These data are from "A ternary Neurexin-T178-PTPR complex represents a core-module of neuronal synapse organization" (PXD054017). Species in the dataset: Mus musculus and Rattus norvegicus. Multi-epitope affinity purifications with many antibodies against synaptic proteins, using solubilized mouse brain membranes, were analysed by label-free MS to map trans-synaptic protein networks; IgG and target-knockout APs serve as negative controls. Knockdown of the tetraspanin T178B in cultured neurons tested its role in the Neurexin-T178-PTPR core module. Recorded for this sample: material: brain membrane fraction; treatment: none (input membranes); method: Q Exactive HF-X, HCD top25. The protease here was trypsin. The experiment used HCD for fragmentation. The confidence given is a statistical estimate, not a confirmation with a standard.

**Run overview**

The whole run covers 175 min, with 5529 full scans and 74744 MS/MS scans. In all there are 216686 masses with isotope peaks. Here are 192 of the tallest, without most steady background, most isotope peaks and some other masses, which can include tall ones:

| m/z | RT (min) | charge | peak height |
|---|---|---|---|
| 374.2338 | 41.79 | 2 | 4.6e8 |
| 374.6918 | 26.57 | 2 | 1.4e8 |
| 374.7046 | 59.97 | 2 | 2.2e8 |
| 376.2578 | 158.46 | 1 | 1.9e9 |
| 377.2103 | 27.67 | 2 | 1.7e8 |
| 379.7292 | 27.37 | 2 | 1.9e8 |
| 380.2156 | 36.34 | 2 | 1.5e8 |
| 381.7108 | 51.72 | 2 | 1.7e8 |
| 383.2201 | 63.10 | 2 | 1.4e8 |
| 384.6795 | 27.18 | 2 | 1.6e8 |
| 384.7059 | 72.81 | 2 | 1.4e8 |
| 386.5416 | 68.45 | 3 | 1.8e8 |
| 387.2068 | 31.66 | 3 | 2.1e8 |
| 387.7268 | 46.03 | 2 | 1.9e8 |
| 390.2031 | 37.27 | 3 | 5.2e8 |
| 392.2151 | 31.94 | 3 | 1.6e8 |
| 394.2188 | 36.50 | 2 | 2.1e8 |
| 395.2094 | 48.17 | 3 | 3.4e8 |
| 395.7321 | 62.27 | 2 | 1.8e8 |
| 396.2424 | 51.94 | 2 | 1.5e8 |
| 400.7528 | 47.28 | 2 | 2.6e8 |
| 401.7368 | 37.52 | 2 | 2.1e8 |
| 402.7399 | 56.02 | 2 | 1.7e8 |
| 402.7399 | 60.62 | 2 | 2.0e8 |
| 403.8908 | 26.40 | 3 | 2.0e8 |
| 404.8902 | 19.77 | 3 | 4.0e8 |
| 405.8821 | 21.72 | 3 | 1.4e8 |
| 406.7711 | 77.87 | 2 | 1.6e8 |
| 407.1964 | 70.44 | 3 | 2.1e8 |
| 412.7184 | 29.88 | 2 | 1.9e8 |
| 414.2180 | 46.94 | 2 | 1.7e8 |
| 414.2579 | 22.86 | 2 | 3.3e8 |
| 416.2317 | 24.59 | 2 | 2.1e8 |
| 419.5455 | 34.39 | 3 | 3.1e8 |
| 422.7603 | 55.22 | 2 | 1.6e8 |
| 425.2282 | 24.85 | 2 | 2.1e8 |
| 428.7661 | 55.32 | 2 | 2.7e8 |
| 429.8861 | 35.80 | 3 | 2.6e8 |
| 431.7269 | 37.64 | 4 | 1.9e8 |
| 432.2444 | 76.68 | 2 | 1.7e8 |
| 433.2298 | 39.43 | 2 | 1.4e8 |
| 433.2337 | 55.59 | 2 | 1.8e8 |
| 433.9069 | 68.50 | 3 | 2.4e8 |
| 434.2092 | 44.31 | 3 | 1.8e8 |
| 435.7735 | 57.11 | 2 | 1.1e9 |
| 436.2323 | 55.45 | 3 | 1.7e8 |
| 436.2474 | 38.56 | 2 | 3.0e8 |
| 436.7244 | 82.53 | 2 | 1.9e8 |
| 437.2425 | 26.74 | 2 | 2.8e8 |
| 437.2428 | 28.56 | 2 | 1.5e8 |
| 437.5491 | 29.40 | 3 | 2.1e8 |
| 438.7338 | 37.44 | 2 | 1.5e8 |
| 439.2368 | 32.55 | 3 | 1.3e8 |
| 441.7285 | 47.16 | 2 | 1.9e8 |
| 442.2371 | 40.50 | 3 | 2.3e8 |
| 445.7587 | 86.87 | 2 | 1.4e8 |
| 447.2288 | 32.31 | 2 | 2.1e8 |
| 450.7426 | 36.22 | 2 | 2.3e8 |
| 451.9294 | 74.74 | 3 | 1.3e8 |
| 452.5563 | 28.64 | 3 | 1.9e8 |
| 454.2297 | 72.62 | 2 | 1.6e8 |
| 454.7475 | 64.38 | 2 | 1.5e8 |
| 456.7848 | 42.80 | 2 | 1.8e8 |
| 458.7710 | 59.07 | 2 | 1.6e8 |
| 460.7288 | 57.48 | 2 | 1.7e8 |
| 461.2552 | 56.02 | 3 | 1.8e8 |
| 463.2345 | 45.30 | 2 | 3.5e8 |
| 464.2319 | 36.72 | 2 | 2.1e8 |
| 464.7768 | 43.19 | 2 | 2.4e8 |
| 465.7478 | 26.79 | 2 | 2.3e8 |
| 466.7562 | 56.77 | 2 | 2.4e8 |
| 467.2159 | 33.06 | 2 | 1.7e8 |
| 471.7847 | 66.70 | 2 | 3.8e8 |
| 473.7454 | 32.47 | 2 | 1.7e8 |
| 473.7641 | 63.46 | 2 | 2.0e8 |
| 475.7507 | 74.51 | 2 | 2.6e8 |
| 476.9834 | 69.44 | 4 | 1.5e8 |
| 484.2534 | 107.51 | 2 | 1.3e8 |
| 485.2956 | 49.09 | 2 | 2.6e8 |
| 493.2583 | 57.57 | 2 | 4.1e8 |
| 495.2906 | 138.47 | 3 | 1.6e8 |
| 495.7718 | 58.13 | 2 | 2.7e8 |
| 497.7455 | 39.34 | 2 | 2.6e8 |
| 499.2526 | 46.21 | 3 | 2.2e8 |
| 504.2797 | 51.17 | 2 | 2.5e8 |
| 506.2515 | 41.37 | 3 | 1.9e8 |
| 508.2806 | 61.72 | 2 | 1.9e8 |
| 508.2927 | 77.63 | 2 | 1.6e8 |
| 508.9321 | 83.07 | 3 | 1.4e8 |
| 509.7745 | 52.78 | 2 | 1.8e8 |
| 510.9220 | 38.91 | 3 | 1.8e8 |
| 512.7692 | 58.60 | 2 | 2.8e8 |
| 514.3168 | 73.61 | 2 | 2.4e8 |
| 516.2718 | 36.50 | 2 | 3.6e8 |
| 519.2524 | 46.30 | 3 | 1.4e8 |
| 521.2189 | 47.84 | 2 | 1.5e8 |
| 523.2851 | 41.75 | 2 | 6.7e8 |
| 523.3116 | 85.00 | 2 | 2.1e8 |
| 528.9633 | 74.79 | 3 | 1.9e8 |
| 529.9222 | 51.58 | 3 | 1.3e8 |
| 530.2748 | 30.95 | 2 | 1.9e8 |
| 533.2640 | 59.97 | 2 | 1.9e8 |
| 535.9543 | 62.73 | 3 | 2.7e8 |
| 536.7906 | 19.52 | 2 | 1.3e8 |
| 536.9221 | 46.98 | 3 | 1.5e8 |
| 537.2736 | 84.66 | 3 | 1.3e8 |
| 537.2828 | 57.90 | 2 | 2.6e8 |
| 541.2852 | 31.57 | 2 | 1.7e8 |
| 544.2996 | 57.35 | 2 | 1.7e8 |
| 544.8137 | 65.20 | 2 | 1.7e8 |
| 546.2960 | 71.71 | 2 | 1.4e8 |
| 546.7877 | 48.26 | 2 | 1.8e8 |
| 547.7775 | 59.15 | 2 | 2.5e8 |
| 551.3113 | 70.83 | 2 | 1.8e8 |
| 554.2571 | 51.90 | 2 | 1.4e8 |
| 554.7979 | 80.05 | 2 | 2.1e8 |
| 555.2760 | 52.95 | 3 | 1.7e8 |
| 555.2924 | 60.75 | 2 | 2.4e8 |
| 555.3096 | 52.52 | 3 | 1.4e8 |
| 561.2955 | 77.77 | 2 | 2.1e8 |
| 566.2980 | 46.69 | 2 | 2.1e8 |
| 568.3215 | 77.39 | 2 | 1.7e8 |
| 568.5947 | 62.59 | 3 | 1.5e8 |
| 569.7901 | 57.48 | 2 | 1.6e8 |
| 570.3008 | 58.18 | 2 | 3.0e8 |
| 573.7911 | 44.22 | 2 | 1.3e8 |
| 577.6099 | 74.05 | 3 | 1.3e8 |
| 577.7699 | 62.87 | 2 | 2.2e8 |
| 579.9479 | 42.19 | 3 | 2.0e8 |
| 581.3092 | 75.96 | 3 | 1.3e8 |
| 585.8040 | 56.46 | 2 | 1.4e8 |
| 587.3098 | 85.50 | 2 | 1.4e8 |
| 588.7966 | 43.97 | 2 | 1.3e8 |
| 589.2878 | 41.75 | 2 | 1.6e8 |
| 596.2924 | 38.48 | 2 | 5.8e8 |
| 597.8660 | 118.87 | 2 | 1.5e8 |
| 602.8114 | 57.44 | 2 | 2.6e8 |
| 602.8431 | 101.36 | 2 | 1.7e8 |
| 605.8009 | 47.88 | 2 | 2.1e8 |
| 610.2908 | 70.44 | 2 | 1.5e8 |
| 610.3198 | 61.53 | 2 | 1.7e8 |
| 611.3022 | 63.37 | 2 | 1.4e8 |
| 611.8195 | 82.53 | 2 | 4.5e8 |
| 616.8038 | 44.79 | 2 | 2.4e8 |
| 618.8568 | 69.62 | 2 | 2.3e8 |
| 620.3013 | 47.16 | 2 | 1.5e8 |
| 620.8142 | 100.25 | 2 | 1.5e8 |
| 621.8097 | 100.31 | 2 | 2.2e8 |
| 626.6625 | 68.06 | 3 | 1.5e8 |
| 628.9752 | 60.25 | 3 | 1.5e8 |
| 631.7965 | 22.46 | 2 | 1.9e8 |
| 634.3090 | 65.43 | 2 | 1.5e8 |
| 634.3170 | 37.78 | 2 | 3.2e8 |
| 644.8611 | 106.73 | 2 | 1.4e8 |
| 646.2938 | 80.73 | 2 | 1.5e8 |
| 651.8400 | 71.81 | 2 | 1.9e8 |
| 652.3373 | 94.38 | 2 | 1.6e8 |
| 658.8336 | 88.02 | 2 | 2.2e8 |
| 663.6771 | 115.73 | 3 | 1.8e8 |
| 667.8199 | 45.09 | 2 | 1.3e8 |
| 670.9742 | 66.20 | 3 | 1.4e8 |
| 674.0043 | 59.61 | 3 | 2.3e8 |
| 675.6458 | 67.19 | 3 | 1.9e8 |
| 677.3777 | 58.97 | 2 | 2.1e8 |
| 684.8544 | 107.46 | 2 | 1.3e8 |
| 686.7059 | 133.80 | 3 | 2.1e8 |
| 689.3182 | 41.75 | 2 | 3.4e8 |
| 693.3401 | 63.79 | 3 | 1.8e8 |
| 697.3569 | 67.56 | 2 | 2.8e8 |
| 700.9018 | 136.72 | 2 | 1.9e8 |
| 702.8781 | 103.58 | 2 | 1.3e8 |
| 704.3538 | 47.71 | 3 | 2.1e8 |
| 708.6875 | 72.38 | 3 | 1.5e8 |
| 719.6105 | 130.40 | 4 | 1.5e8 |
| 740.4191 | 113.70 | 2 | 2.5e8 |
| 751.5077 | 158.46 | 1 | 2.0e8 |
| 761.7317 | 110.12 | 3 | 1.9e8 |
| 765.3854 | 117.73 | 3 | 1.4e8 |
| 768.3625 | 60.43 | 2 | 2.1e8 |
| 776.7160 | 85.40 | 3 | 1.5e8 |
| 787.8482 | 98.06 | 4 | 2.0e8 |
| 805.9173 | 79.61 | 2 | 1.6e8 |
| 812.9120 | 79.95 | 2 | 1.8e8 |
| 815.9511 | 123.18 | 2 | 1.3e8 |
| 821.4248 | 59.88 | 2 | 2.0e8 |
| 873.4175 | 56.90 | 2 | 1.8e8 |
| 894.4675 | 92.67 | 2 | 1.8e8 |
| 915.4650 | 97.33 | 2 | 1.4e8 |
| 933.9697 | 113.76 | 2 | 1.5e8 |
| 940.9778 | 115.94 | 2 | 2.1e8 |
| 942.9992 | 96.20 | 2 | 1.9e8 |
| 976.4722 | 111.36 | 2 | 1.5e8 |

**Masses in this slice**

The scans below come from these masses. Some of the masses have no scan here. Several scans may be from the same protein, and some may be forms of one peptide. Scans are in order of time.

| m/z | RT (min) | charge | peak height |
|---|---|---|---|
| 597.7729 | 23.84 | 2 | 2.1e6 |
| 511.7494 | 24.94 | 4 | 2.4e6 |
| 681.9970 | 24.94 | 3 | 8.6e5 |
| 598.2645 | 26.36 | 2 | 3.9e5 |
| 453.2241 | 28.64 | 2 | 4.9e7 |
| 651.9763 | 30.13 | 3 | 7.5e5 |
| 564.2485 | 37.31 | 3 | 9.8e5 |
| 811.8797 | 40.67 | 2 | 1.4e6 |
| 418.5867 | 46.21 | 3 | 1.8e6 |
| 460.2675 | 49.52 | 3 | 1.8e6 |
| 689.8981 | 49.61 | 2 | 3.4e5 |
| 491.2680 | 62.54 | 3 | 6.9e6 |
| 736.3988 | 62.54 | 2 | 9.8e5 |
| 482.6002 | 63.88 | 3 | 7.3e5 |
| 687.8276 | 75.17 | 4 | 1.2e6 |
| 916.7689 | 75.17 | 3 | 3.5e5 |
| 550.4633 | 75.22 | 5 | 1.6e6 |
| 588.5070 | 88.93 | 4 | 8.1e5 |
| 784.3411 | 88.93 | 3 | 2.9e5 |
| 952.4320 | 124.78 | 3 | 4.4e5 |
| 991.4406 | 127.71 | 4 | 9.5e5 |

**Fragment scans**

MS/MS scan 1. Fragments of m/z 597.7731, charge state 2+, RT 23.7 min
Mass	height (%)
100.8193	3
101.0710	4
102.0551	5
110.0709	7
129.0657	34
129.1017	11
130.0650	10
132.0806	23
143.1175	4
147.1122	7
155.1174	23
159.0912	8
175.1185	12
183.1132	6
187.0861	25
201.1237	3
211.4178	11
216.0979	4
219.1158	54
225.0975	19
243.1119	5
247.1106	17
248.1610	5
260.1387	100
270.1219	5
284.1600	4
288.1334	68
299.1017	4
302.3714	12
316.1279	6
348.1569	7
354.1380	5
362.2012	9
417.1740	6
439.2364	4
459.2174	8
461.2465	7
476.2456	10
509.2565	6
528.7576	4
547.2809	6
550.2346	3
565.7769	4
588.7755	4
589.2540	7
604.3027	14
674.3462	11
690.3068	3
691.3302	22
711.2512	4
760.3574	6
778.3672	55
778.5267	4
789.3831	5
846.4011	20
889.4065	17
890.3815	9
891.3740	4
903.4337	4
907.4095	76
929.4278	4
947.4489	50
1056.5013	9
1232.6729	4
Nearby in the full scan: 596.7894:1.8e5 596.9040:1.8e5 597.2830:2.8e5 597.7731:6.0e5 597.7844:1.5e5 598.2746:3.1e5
Assignments:
ion	m/z
int(GA-CO)	101.07
immonium E	102.06
int(GA)	129.07
y1-H2O	129.10
y1	147.11
immonium W	159.09
int(NT)	216.10
int(GAN)	243.11
y2	248.16
a2	260.14
b2-H2O	270.12
b2	288.13
int(WE)	316.13
y3	362.20
b3	417.17
y4-NH3	459.22
y4	476.25
y5	547.28
parent-NH3++	589.25
y6	604.30
y7	691.33
y8-H2O	760.36
y8	778.37
y9-H2O	889.41
y9-NH3	890.38
y9-NH3 isotope	891.37
y9	907.41
Sequence: TWESSGANNTK
Confidence: very high
Alternatives: none
From: 480-kDa ankyrinG (Ank3, W6PPR4)

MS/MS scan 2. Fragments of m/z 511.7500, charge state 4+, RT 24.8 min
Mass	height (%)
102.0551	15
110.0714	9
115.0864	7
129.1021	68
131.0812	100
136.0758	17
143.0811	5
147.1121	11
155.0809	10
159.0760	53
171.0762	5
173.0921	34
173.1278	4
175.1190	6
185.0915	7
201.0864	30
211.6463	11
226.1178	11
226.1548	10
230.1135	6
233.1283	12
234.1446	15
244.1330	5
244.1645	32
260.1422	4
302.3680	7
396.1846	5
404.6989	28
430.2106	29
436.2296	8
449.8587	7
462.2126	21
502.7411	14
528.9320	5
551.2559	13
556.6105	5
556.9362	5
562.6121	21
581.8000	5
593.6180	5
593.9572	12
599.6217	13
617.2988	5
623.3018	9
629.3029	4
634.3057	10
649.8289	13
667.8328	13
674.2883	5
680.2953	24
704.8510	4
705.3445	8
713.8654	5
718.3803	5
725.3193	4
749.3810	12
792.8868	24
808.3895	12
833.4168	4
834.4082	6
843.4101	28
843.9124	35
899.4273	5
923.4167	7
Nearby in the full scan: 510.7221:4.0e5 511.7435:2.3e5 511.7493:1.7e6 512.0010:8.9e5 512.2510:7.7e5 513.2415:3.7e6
Assignments:
ion	m/z
immonium E	102.06
immonium H	110.07
y1-H2O	129.10
a2	131.08
y1	147.11
b2	159.08
y2-H2O	226.15
b3	230.11
y2	244.16
y14+++	528.93
y15+++	562.61
y17+++	629.30
y11++	649.83
y12-H2O++	704.85
y12-NH3++	705.34
y12++	713.87
y6	718.38
y13++	749.38
y14++	792.89
y7	833.42
y15-H2O++	834.41
y15++	843.41
y15++ isotope	843.91
y16-NH3++	899.43
Sequence: SAAETSAQHAEKDSQMKPK
Confidence: very high
Alternatives: none
From: 480-kDa ankyrinG (Ank3, W6PPR4)

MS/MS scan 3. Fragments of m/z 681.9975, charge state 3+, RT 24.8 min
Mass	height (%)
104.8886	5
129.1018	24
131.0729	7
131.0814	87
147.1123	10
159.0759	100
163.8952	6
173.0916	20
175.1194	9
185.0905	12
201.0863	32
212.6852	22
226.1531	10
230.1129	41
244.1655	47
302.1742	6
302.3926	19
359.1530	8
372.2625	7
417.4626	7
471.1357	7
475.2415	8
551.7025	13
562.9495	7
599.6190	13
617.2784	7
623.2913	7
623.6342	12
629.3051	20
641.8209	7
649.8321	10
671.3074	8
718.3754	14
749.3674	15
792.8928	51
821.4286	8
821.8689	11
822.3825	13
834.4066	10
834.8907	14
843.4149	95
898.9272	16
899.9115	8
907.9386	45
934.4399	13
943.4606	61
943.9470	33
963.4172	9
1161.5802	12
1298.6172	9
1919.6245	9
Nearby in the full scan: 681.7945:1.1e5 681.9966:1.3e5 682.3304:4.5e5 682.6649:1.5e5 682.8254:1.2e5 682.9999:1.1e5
The same neutral mass as scan 2, at another charge and at about the same time. Recurring here: scan 2's y1, y2, y6, y11++, y13++, y14++, y15++ and y17+++.
Assignments:
ion	m/z
y1-H2O	129.10
a2	131.08
y1	147.11
b2	159.08
int(AE-CO)	173.09
int(AE)	201.09
y2-H2O	226.15
b3	230.11
y2	244.17
b4	359.15
y3	372.26
y17+++	629.31
y11++	649.83
y6	718.38
y13++	749.37
y14++	792.89
y15-H2O++	834.41
y15-NH3++	834.89
y15++	843.41
y16-H2O++	898.93
y16++	907.94
y17-H2O++	934.44
y17++	943.46
y17++ isotope	943.95
y10	1161.58
y11	1298.62
Sequence: SAAETSAQHAEKDSQMKPK
Confidence: very high
Alternatives: none
From: 480-kDa ankyrinG (Ank3, W6PPR4)

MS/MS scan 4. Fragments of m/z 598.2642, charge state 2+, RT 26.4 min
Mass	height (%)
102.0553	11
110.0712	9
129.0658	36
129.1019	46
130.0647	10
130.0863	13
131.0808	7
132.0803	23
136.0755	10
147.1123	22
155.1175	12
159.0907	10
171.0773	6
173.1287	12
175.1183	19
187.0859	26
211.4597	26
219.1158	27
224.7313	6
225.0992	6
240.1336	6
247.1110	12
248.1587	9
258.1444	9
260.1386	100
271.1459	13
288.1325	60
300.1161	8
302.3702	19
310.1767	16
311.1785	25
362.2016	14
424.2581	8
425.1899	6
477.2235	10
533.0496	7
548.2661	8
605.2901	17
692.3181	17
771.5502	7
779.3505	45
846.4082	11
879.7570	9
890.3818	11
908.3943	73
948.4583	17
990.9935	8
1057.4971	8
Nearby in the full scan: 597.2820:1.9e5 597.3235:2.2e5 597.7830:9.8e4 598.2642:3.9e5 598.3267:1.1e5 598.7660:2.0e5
Against scan 1, the neutral mass is about 0.98 Da heavier. Recurring here: that scan's b2, y1, y2 and y3. Shifted by that mass: that scan's y4 to 477.22, y5 to 548.27, y6 to 605.29, y7 to 692.32, y8 to 779.35.
Assignments:
ion	m/z
immonium E	102.06
int(GA)	129.07
y1-H2O	129.10
y1-NH3	130.09
y1	147.11
immonium W	159.09
y2	248.16
a2	260.14
b2	288.13
y3	362.20
y4	477.22
y5	548.27
y6	605.29
y7	692.32
y8	779.35
y9-H2O	890.38
y9	908.39
Sequence: TWESSGAN[Deamidated]NTK
Confidence: high
Alternatives: TWESSGANN[Deamidated]TK (very low)
Localization is not certain.
From: 480-kDa ankyrinG (Ank3, W6PPR4)

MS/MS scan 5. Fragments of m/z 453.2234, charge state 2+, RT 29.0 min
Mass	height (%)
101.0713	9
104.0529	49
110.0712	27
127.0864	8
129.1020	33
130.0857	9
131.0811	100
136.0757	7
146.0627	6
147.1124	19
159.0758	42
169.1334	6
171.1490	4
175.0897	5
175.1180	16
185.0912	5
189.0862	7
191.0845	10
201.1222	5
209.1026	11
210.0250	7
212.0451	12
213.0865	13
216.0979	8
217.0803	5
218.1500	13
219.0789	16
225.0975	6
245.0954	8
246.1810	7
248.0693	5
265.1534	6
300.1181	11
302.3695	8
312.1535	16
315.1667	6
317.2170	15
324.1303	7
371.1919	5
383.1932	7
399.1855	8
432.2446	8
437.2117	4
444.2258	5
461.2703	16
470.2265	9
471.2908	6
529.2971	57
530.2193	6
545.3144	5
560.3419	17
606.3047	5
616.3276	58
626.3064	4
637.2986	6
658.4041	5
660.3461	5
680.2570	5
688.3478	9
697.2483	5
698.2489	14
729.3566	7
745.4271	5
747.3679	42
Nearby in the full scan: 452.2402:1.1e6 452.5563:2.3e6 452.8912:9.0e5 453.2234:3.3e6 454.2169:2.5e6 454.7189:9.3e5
Assignments:
ion	m/z
immonium M	104.05
y1-H2O	129.10
y1-NH3	130.09
a2	131.08
y1	147.11
b2	159.08
int(SP)	185.09
int(MS-CO)	191.08
y2-NH3	201.12
int(PD)	213.09
y2	218.15
int(MS)	219.08
y5++	265.15
int(SPD)	300.12
int(PDV)	312.15
y3	317.22
int(PDVA)	383.19
int(SPDV)	399.19
y4	432.24
y5	529.30
y6	616.33
y7-H2O	729.36
y7	747.37
Sequence: SAMSPDVAK
Confidence: very high
Alternatives: none
From: 480-kDa ankyrinG (Ank3, W6PPR4)

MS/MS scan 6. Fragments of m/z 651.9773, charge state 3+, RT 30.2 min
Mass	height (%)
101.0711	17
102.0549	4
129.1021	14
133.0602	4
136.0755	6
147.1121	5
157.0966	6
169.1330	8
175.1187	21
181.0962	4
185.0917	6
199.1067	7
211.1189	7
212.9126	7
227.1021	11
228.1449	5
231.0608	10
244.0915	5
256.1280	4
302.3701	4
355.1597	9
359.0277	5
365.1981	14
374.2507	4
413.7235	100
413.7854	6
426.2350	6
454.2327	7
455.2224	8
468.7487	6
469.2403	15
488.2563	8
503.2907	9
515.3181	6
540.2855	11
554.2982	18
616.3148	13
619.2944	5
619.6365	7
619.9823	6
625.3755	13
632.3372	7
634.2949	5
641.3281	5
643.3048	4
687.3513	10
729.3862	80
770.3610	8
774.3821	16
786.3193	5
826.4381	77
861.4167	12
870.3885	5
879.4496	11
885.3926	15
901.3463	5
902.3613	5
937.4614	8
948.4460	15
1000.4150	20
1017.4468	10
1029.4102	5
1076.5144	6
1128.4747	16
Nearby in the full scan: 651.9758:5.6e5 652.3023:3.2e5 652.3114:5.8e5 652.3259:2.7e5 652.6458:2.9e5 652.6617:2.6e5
Assignments:
ion	m/z
immonium Q	101.07
immonium E	102.05
a2	169.13
y1	175.12
int(PT-H2O)	181.10
int(PT)	199.11
int(PE)	227.10
int(DD)	231.06
int(DQ)	244.09
y6++	365.20
y3	374.25
y7++	413.72
b4	426.24
int(PTQQ)	455.22
y8-H2O++	468.75
y8-NH3++	469.24
y4	503.29
b5	554.30
y5	632.34
b6	641.33
y6	729.39
b7	770.36
y7	826.44
y15-H2O++	870.39
b8	885.39
y8-NH3	937.46
b9	1000.42
b10	1128.47
Sequence: VPTQQSEDDQPPEEAKR
Confidence: very high
Alternatives: none
From: 480-kDa ankyrinG (Ank3, W6PPR4)
Likely interfering peptide: ARPSQLPEQSSSAQQNAR (3+), giving b2 228.14, y4 488.26, b5 540.29, y5 616.31, y6 687.35, y7 774.38, y8 861.42, y9 948.45, y10 1076.51

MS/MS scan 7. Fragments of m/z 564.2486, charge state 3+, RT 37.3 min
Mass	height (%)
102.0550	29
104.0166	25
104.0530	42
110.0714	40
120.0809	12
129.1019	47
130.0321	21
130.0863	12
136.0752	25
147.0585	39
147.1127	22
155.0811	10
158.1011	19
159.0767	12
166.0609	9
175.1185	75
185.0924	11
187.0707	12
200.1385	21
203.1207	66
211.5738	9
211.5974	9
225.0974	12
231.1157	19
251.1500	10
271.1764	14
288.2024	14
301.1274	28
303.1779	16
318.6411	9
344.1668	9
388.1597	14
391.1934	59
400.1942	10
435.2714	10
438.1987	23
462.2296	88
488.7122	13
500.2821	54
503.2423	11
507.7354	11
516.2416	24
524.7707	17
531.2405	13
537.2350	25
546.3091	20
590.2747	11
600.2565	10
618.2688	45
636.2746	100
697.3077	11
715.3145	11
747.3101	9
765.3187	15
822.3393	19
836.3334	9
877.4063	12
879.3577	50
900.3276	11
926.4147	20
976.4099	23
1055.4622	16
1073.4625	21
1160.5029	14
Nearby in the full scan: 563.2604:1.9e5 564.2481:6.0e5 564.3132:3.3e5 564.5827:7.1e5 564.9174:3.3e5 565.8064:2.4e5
Assignments:
ion	m/z
immonium E	102.06
immonium M	104.05
immonium H	110.07
immonium Y	136.08
int(PG)	155.08
int(AS)	159.08
y1	175.12
int(SP)	185.09
int(GE)	187.07
a2	203.12
int(HS)	225.10
b2	231.12
int(YH)	301.13
y5++	318.64
int(YHS)	388.16
y3	391.19
int(VYH)	400.19
int(PPGGE)	438.20
y4	462.23
y9++	488.71
a4	503.24
b4	531.24
y10++	537.24
a5	590.27
b5-H2O	600.26
b5	618.27
y5	636.27
b6-H2O	697.31
b6	715.31
y6-H2O	747.31
y6	765.32
y7	822.34
y8	879.36
b9	926.41
y9	976.41
b10	1055.46
y10	1073.46
y11	1160.50
Sequence: MVYHSPPGGEC[Propionamide]ASER
Confidence: high
Alternatives: none
From: 480-kDa ankyrinG (Ank3, W6PPR4)

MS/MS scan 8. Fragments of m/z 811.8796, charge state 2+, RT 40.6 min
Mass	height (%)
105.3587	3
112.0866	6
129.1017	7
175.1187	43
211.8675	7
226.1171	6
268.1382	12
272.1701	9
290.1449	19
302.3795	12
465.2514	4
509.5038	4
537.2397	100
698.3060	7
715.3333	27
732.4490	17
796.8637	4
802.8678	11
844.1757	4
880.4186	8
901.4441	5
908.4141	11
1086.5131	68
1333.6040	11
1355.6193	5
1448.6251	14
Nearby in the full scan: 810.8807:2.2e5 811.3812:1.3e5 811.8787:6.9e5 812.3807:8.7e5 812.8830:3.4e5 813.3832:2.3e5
Assignments:
ion	m/z
immonium R-NH3	112.09
y1	175.12
int(PQ)	226.12
b2	268.14
y2	290.14
b5	537.24
y6-NH3	698.31
y6	715.33
parent-H2O++	802.87
a9	880.42
y8	901.44
b9	908.41
y10	1086.51
b13	1333.60
y13	1355.62
b14	1448.63
Sequence: [Gln->pyro-Glu]-QRGPDGQSVPQAEDR
Confidence: high
Alternatives: none
From: 480-kDa ankyrinG (Ank3, W6PPR4)

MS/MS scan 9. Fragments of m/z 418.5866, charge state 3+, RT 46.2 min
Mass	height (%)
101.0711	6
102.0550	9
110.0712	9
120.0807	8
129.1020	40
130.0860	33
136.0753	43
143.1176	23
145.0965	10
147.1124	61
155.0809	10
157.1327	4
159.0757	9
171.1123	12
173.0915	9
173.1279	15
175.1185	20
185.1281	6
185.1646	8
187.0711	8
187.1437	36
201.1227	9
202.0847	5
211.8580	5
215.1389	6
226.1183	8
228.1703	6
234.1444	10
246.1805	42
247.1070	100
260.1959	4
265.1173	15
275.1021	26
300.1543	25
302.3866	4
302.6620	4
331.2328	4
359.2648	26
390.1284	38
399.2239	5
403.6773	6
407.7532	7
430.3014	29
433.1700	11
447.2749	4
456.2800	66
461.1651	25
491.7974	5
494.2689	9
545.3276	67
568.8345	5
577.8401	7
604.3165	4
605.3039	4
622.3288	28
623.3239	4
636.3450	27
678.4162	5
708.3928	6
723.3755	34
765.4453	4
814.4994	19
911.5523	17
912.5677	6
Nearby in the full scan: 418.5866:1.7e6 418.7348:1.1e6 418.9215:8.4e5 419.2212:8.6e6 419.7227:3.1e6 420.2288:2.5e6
Assignments:
ion	m/z
immonium E	102.06
y1-H2O	129.10
y1-NH3	130.09
a2	143.12
y1	147.11
b2	171.11
y2	234.14
y7++	407.75
y8-H2O++	447.27
y8++	456.28
y9++	491.80
y11-H2O++	568.83
y11++	577.84
int(PPKEIL)	678.42
y7	814.50
y8	911.55
y8 isotope	912.57
Sequence: VATAPPKEILSK
Confidence: very high
Alternatives: none
From: 480-kDa ankyrinG (Ank3, W6PPR4)

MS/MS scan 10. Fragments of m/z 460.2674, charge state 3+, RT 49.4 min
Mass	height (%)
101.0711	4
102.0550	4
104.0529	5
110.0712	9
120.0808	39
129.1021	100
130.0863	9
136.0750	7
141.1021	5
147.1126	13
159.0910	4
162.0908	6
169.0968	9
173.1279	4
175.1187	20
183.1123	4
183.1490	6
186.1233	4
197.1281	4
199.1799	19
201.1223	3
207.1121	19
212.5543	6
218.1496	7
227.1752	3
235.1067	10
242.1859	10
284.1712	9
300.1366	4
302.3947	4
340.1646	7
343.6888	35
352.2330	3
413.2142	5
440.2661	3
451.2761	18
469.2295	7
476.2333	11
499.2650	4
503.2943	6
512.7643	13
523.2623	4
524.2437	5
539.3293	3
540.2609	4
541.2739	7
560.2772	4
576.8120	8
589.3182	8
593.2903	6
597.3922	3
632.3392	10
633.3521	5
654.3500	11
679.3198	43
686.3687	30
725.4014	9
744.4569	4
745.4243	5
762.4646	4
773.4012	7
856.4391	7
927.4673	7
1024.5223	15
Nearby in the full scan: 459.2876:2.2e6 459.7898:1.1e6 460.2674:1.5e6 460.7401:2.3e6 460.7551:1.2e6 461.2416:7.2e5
Assignments:
ion	m/z
immonium Q	101.07
immonium E	102.06
immonium M	104.05
immonium H	110.07
y1-H2O	129.10
y1-NH3	130.09
y1	147.11
a2	199.18
y3++	207.11
b4-NH3++	218.15
b2	227.18
y2	284.17
int(PAM)	300.14
y3	413.21
y9++	512.76
y4-H2O	523.26
y4-NH3	524.24
y4	541.27
y10++	576.81
y11++	633.35
y5	654.35
y6	725.40
y7	856.44
y8	927.47
y9	1024.52
Sequence: ILKPAMALQEHK
Confidence: very high
Alternatives: none
From: 480-kDa ankyrinG (Ank3, W6PPR4)

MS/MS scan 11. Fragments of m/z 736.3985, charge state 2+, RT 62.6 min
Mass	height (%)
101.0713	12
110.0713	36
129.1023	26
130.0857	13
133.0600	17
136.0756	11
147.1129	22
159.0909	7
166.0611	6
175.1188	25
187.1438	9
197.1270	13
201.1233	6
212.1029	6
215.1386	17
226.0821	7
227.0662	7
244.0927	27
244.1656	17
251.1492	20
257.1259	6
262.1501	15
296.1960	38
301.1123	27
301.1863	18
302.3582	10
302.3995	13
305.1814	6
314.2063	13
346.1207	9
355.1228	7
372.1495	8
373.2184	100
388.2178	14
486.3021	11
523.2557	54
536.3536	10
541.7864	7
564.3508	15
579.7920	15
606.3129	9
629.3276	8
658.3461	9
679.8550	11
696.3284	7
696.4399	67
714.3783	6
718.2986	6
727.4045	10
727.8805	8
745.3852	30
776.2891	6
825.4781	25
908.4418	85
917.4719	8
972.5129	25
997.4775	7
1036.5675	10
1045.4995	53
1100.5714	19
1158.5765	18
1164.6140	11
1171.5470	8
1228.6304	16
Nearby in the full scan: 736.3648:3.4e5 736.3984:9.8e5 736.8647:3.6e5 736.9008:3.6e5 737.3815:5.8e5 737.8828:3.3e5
Assignments:
ion	m/z
immonium H	110.07
y1-H2O	129.10
y1-NH3	130.09
immonium Y	136.08
y1	147.11
a2	187.14
b2-H2O	197.13
int(TV)	201.12
b2	215.14
y2	244.17
int(LH)	251.15
b3-H2O	296.20
y3	301.19
b3	314.21
y4	388.22
y10++	523.26
a5	536.35
b5	564.35
y11++	579.79
b12-NH3++	606.31
y12++	629.33
y7	658.35
y13++	679.86
b6	727.40
parent-NH3++	727.88
y8	745.39
y9	908.44
y10	1045.50
y11	1158.58
b12	1228.63
Sequence: LTVLHYSGNVSGPK
Confidence: very high
Alternatives: none
From: 480-kDa ankyrinG (Ank3, W6PPR4)

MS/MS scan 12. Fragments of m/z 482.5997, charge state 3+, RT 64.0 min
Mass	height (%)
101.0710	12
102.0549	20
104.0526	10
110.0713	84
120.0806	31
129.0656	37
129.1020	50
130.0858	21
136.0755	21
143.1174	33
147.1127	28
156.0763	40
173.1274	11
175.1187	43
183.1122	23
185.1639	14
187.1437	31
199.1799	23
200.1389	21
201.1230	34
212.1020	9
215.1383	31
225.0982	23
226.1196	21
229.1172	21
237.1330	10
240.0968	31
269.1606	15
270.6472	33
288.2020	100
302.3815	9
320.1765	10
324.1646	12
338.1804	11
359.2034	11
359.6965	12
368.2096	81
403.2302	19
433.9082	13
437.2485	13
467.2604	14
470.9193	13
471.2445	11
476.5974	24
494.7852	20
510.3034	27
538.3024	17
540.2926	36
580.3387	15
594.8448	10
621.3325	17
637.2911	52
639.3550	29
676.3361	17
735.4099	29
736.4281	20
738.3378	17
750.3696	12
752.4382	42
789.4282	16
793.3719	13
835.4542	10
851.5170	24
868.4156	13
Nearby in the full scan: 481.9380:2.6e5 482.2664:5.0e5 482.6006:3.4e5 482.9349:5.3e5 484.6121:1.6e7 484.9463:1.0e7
Assignments:
ion	m/z
immonium Q	101.07
a1	102.05
immonium H	110.07
int(LS-CO)	173.13
y1	175.12
int(LS-H2O)	183.11
int(LS)	201.12
int(SH)	225.10
int(DI)	229.12
int(HV)	237.13
b2-H2O	240.10
y4++	270.65
y2	288.20
int(LSH-H2O)	320.18
int(SHV)	324.16
int(LSH)	338.18
y9+++	359.20
y6-NH3++	368.21
y3	403.23
int(LSHV)	437.25
parent-H2O+++	476.60
y8++	494.79
y9++	538.30
y4	540.29
y10++	594.84
y5	639.36
b6-H2O	676.34
y6-NH3	735.41
y6	752.44
b7-H2O	789.43
Sequence: EQLSHVLVHDIR
Confidence: very high
Alternatives: none
From: 480-kDa ankyrinG (Ank3, W6PPR4)

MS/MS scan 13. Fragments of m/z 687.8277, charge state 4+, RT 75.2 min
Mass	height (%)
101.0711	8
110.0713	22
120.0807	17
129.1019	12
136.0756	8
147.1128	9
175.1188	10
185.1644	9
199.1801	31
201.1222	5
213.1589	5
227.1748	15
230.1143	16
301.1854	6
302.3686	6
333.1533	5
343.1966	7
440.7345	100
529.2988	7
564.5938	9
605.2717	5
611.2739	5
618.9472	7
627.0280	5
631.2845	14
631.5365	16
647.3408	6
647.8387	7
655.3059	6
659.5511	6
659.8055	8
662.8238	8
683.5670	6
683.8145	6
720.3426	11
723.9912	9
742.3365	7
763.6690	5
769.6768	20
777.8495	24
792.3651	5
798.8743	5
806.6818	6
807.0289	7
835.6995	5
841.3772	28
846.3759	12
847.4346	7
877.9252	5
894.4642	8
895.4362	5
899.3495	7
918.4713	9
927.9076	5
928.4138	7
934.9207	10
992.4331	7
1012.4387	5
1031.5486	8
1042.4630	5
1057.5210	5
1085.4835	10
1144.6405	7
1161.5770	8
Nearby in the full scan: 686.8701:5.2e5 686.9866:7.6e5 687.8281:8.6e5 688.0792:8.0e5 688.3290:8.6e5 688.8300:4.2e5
Assignments:
ion	m/z
immonium Q	101.07
immonium H	110.07
immonium Y	136.08
y1	175.12
a2	199.18
int(LS)	201.12
b2	227.17
y7++	440.73
y14+++	564.59
y5	611.27
y15+++	618.95
y21++++	631.28
y21++++ isotope	631.54
b11++	655.31
y22++++	659.55
y22++++ isotope	659.81
y11++	662.82
parent-NH3++++	683.57
parent-NH3++++ isotope	683.81
y12++	720.34
y18+++	723.99
y19+++	769.68
y13++	777.85
y21+++	841.38
y14++	846.38
b8	894.46
y15++	927.91
y15++ isotope	928.41
b16++	934.92
y16++	992.43
b9	1057.52
y18++	1085.48
Sequence: LLSQHSVEYHDDELSDLRGESYR
Confidence: very high
Alternatives: none
From: 480-kDa ankyrinG (Ank3, W6PPR4)

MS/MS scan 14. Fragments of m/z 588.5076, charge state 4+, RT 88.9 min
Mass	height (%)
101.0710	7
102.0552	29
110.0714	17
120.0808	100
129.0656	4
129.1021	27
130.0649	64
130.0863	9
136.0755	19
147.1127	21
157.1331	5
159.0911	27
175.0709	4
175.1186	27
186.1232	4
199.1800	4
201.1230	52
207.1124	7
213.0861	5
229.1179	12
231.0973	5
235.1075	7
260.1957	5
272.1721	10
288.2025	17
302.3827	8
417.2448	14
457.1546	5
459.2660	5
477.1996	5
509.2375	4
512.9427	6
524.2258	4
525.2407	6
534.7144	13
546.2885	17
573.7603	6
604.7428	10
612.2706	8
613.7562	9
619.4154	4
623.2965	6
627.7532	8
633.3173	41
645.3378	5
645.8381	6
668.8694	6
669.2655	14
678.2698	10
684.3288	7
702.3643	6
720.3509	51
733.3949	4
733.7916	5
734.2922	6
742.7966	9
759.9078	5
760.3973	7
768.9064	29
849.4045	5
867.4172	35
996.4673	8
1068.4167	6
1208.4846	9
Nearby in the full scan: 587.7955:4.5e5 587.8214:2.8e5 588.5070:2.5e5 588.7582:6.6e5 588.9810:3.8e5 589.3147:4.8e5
Assignments:
ion	m/z
immonium E	102.06
immonium H	110.07
immonium F	120.08
immonium W	159.09
a2	175.07
y1	175.12
int(KG)	186.12
int(FS-CO)	207.11
int(TE-H2O)	213.09
int(TE)	231.10
int(FS)	235.11
y2	288.20
y3	417.24
int(PEDD)	457.15
b9++	477.20
b5	525.24
b10++	534.71
y4	546.29
b6	612.27
b11++	627.75
y5	633.32
b12-H2O++	669.27
b12++	678.27
y6	720.35
b13-H2O++	733.79
b13-NH3++	734.29
b13++	742.80
y7-H2O	849.40
y7	867.42
y8	996.47
b10	1068.42
Sequence: SDKGHSPEDDWTEFSSEEIR
Confidence: very high
Alternatives: none
From: 480-kDa ankyrinG (Ank3, W6PPR4)

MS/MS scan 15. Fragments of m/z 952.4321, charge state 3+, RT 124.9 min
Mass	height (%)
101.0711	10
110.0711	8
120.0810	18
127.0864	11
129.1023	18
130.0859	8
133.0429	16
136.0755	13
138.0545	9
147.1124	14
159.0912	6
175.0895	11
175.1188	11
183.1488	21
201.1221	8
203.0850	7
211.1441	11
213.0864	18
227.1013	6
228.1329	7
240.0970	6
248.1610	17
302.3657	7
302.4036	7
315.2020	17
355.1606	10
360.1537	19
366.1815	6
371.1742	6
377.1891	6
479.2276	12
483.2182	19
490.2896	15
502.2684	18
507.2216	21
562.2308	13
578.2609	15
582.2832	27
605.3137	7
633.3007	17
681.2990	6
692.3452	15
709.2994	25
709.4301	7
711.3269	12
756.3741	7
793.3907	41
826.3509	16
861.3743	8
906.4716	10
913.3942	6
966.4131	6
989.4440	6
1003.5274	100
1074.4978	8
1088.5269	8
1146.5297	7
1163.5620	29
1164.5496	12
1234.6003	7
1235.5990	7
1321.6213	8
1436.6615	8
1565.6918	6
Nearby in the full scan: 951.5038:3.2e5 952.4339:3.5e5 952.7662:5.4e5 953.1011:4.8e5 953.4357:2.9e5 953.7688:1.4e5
Assignments:
ion	m/z
immonium Q	101.07
immonium F	120.08
y1-H2O	129.10
y1-NH3	130.09
immonium C(cam)	133.04
y1	147.11
a2	175.09
int(PI-CO)	183.15
b2	203.09
int(PI)	211.14
int(PD)	213.09
int(PE)	227.10
int(QV)	228.13
y2	248.16
int(PEQ)	355.16
int(PDF)	360.15
int(C[Carbamidomethyl]PI)	371.17
int(PEQQ)	483.22
y4	490.29
y9++	502.27
int(PDFF)	507.22
b5	562.23
y10++	582.28
y5	605.31
a6	681.30
y6	692.35
b6	709.30
int(PEQQVE)	711.33
y7	793.39
y8	906.47
y9	1003.53
y10-NH3	1146.53
y10	1163.56
y10 isotope	1164.55
y11	1234.60
y11 isotope	1235.60
y12	1321.62
y13	1436.66
y14	1565.69
Sequence: AMPDFFPEQQVEDSAC[Carbamidomethyl]PITSDLETK
Confidence: very high
Alternatives: none
From: 480-kDa ankyrinG (Ank3, W6PPR4)

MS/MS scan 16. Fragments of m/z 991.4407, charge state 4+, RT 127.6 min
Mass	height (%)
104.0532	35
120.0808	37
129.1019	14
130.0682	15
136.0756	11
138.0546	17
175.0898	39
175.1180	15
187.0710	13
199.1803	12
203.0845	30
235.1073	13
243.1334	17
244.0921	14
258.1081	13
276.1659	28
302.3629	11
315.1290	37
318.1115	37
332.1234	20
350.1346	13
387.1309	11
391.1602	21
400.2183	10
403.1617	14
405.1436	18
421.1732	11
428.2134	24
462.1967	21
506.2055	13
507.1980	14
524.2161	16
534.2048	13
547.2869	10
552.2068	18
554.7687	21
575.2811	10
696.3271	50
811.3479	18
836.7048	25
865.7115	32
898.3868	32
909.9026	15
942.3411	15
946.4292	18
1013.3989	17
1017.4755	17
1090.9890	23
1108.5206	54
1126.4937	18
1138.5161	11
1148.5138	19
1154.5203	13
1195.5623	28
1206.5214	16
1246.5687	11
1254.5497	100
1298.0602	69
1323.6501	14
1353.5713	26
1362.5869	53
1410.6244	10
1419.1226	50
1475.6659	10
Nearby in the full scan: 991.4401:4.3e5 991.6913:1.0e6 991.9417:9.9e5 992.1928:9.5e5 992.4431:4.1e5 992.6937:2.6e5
Assignments:
ion	m/z
immonium M	104.05
immonium F	120.08
a2	175.09
y1	175.12
int(AD)	187.07
b2	203.08
int(SF)	235.11
int(LE)	243.13
int(DQ)	244.09
int(ADA)	258.11
y2	276.17
int(GADA)	315.13
b3	318.11
int(DSF-H2O)	332.12
int(DSF)	350.13
b4-H2O	387.13
int(FGAD)	391.16
b4	405.14
int(ADSF)	421.17
int(DKSP)	428.21
a5	524.22
b5-H2O	534.20
b5	552.21
y10++	554.77
y6	696.33
y7	811.35
y22+++	836.70
y23+++	865.71
y8	898.39
y16++	909.90
y25+++	946.43
b10	1013.40
y18++	1017.48
y19++	1090.99
y10	1108.52
b11	1126.49
y20++	1148.51
y11	1195.56
y22++	1254.55
y23++	1298.06
y12	1323.65
y24-H2O++	1353.57
y24++	1362.59
y25-NH3++	1410.62
y25++	1419.12
y26++	1475.67
Sequence: MADSFFGADAILESPDDFSQHDQDKSPLSDSGFETR
Confidence: very high
Alternatives: none
From: 480-kDa ankyrinG (Ank3, W6PPR4)

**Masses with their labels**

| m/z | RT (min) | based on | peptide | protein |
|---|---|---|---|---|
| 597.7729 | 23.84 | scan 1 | TWESSGANNTK | Ank3 |
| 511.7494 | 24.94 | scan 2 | SAAETSAQHAEKDSQMKPK | Ank3 |
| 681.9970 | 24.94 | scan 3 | SAAETSAQHAEKDSQMKPK | Ank3 |
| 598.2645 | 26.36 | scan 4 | TWESSGAN[Deamidated]NTK (site uncertain) | Ank3 |
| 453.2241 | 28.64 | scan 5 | SAMSPDVAK | Ank3 |
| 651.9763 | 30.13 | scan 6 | VPTQQSEDDQPPEEAKR | Ank3 |
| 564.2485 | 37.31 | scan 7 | MVYHSPPGGEC[Propionamide]ASER | Ank3 |
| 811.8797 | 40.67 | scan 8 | [Gln->pyro-Glu]-QRGPDGQSVPQAEDR | Ank3 |
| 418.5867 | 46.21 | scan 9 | VATAPPKEILSK | Ank3 |
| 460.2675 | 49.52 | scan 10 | ILKPAMALQEHK | Ank3 |
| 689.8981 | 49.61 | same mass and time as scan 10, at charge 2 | ILKPAMALQEHK | Ank3 |
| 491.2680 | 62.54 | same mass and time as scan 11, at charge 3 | LTVLHYSGNVSGPK | Ank3 |
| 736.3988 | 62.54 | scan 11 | LTVLHYSGNVSGPK | Ank3 |
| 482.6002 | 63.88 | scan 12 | EQLSHVLVHDIR | Ank3 |
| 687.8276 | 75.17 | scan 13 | LLSQHSVEYHDDELSDLRGESYR | Ank3 |
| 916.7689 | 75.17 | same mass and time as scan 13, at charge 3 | LLSQHSVEYHDDELSDLRGESYR | Ank3 |
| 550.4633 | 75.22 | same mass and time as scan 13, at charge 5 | LLSQHSVEYHDDELSDLRGESYR | Ank3 |
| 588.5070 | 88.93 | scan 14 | SDKGHSPEDDWTEFSSEEIR | Ank3 |
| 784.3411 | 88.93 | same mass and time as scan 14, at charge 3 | SDKGHSPEDDWTEFSSEEIR | Ank3 |
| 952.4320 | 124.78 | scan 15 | AMPDFFPEQQVEDSAC[Carbamidomethyl]PITSDLETK | Ank3 |
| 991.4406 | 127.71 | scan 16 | MADSFFGADAILESPDDFSQHDQDKSPLSDSGFETR | Ank3 |

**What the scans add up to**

- Scans 1, 2, 3, 4, 5, 6, 7, 8, 9, 10, 11, 12, 13, 14, 15 and 16: 14 peptides of 480-kDa ankyrinG (Ank3, W6PPR4). These scans cover residues 1978-1997, 2057-2068, 2088-2123, 2242-2256, 2288-2315, 2430-2452, 2496-2507, 2529-2542, 2640-2654, 2667-2683, 2809-2833, 2843-2853 and 2857-2868 of its 4332 residues.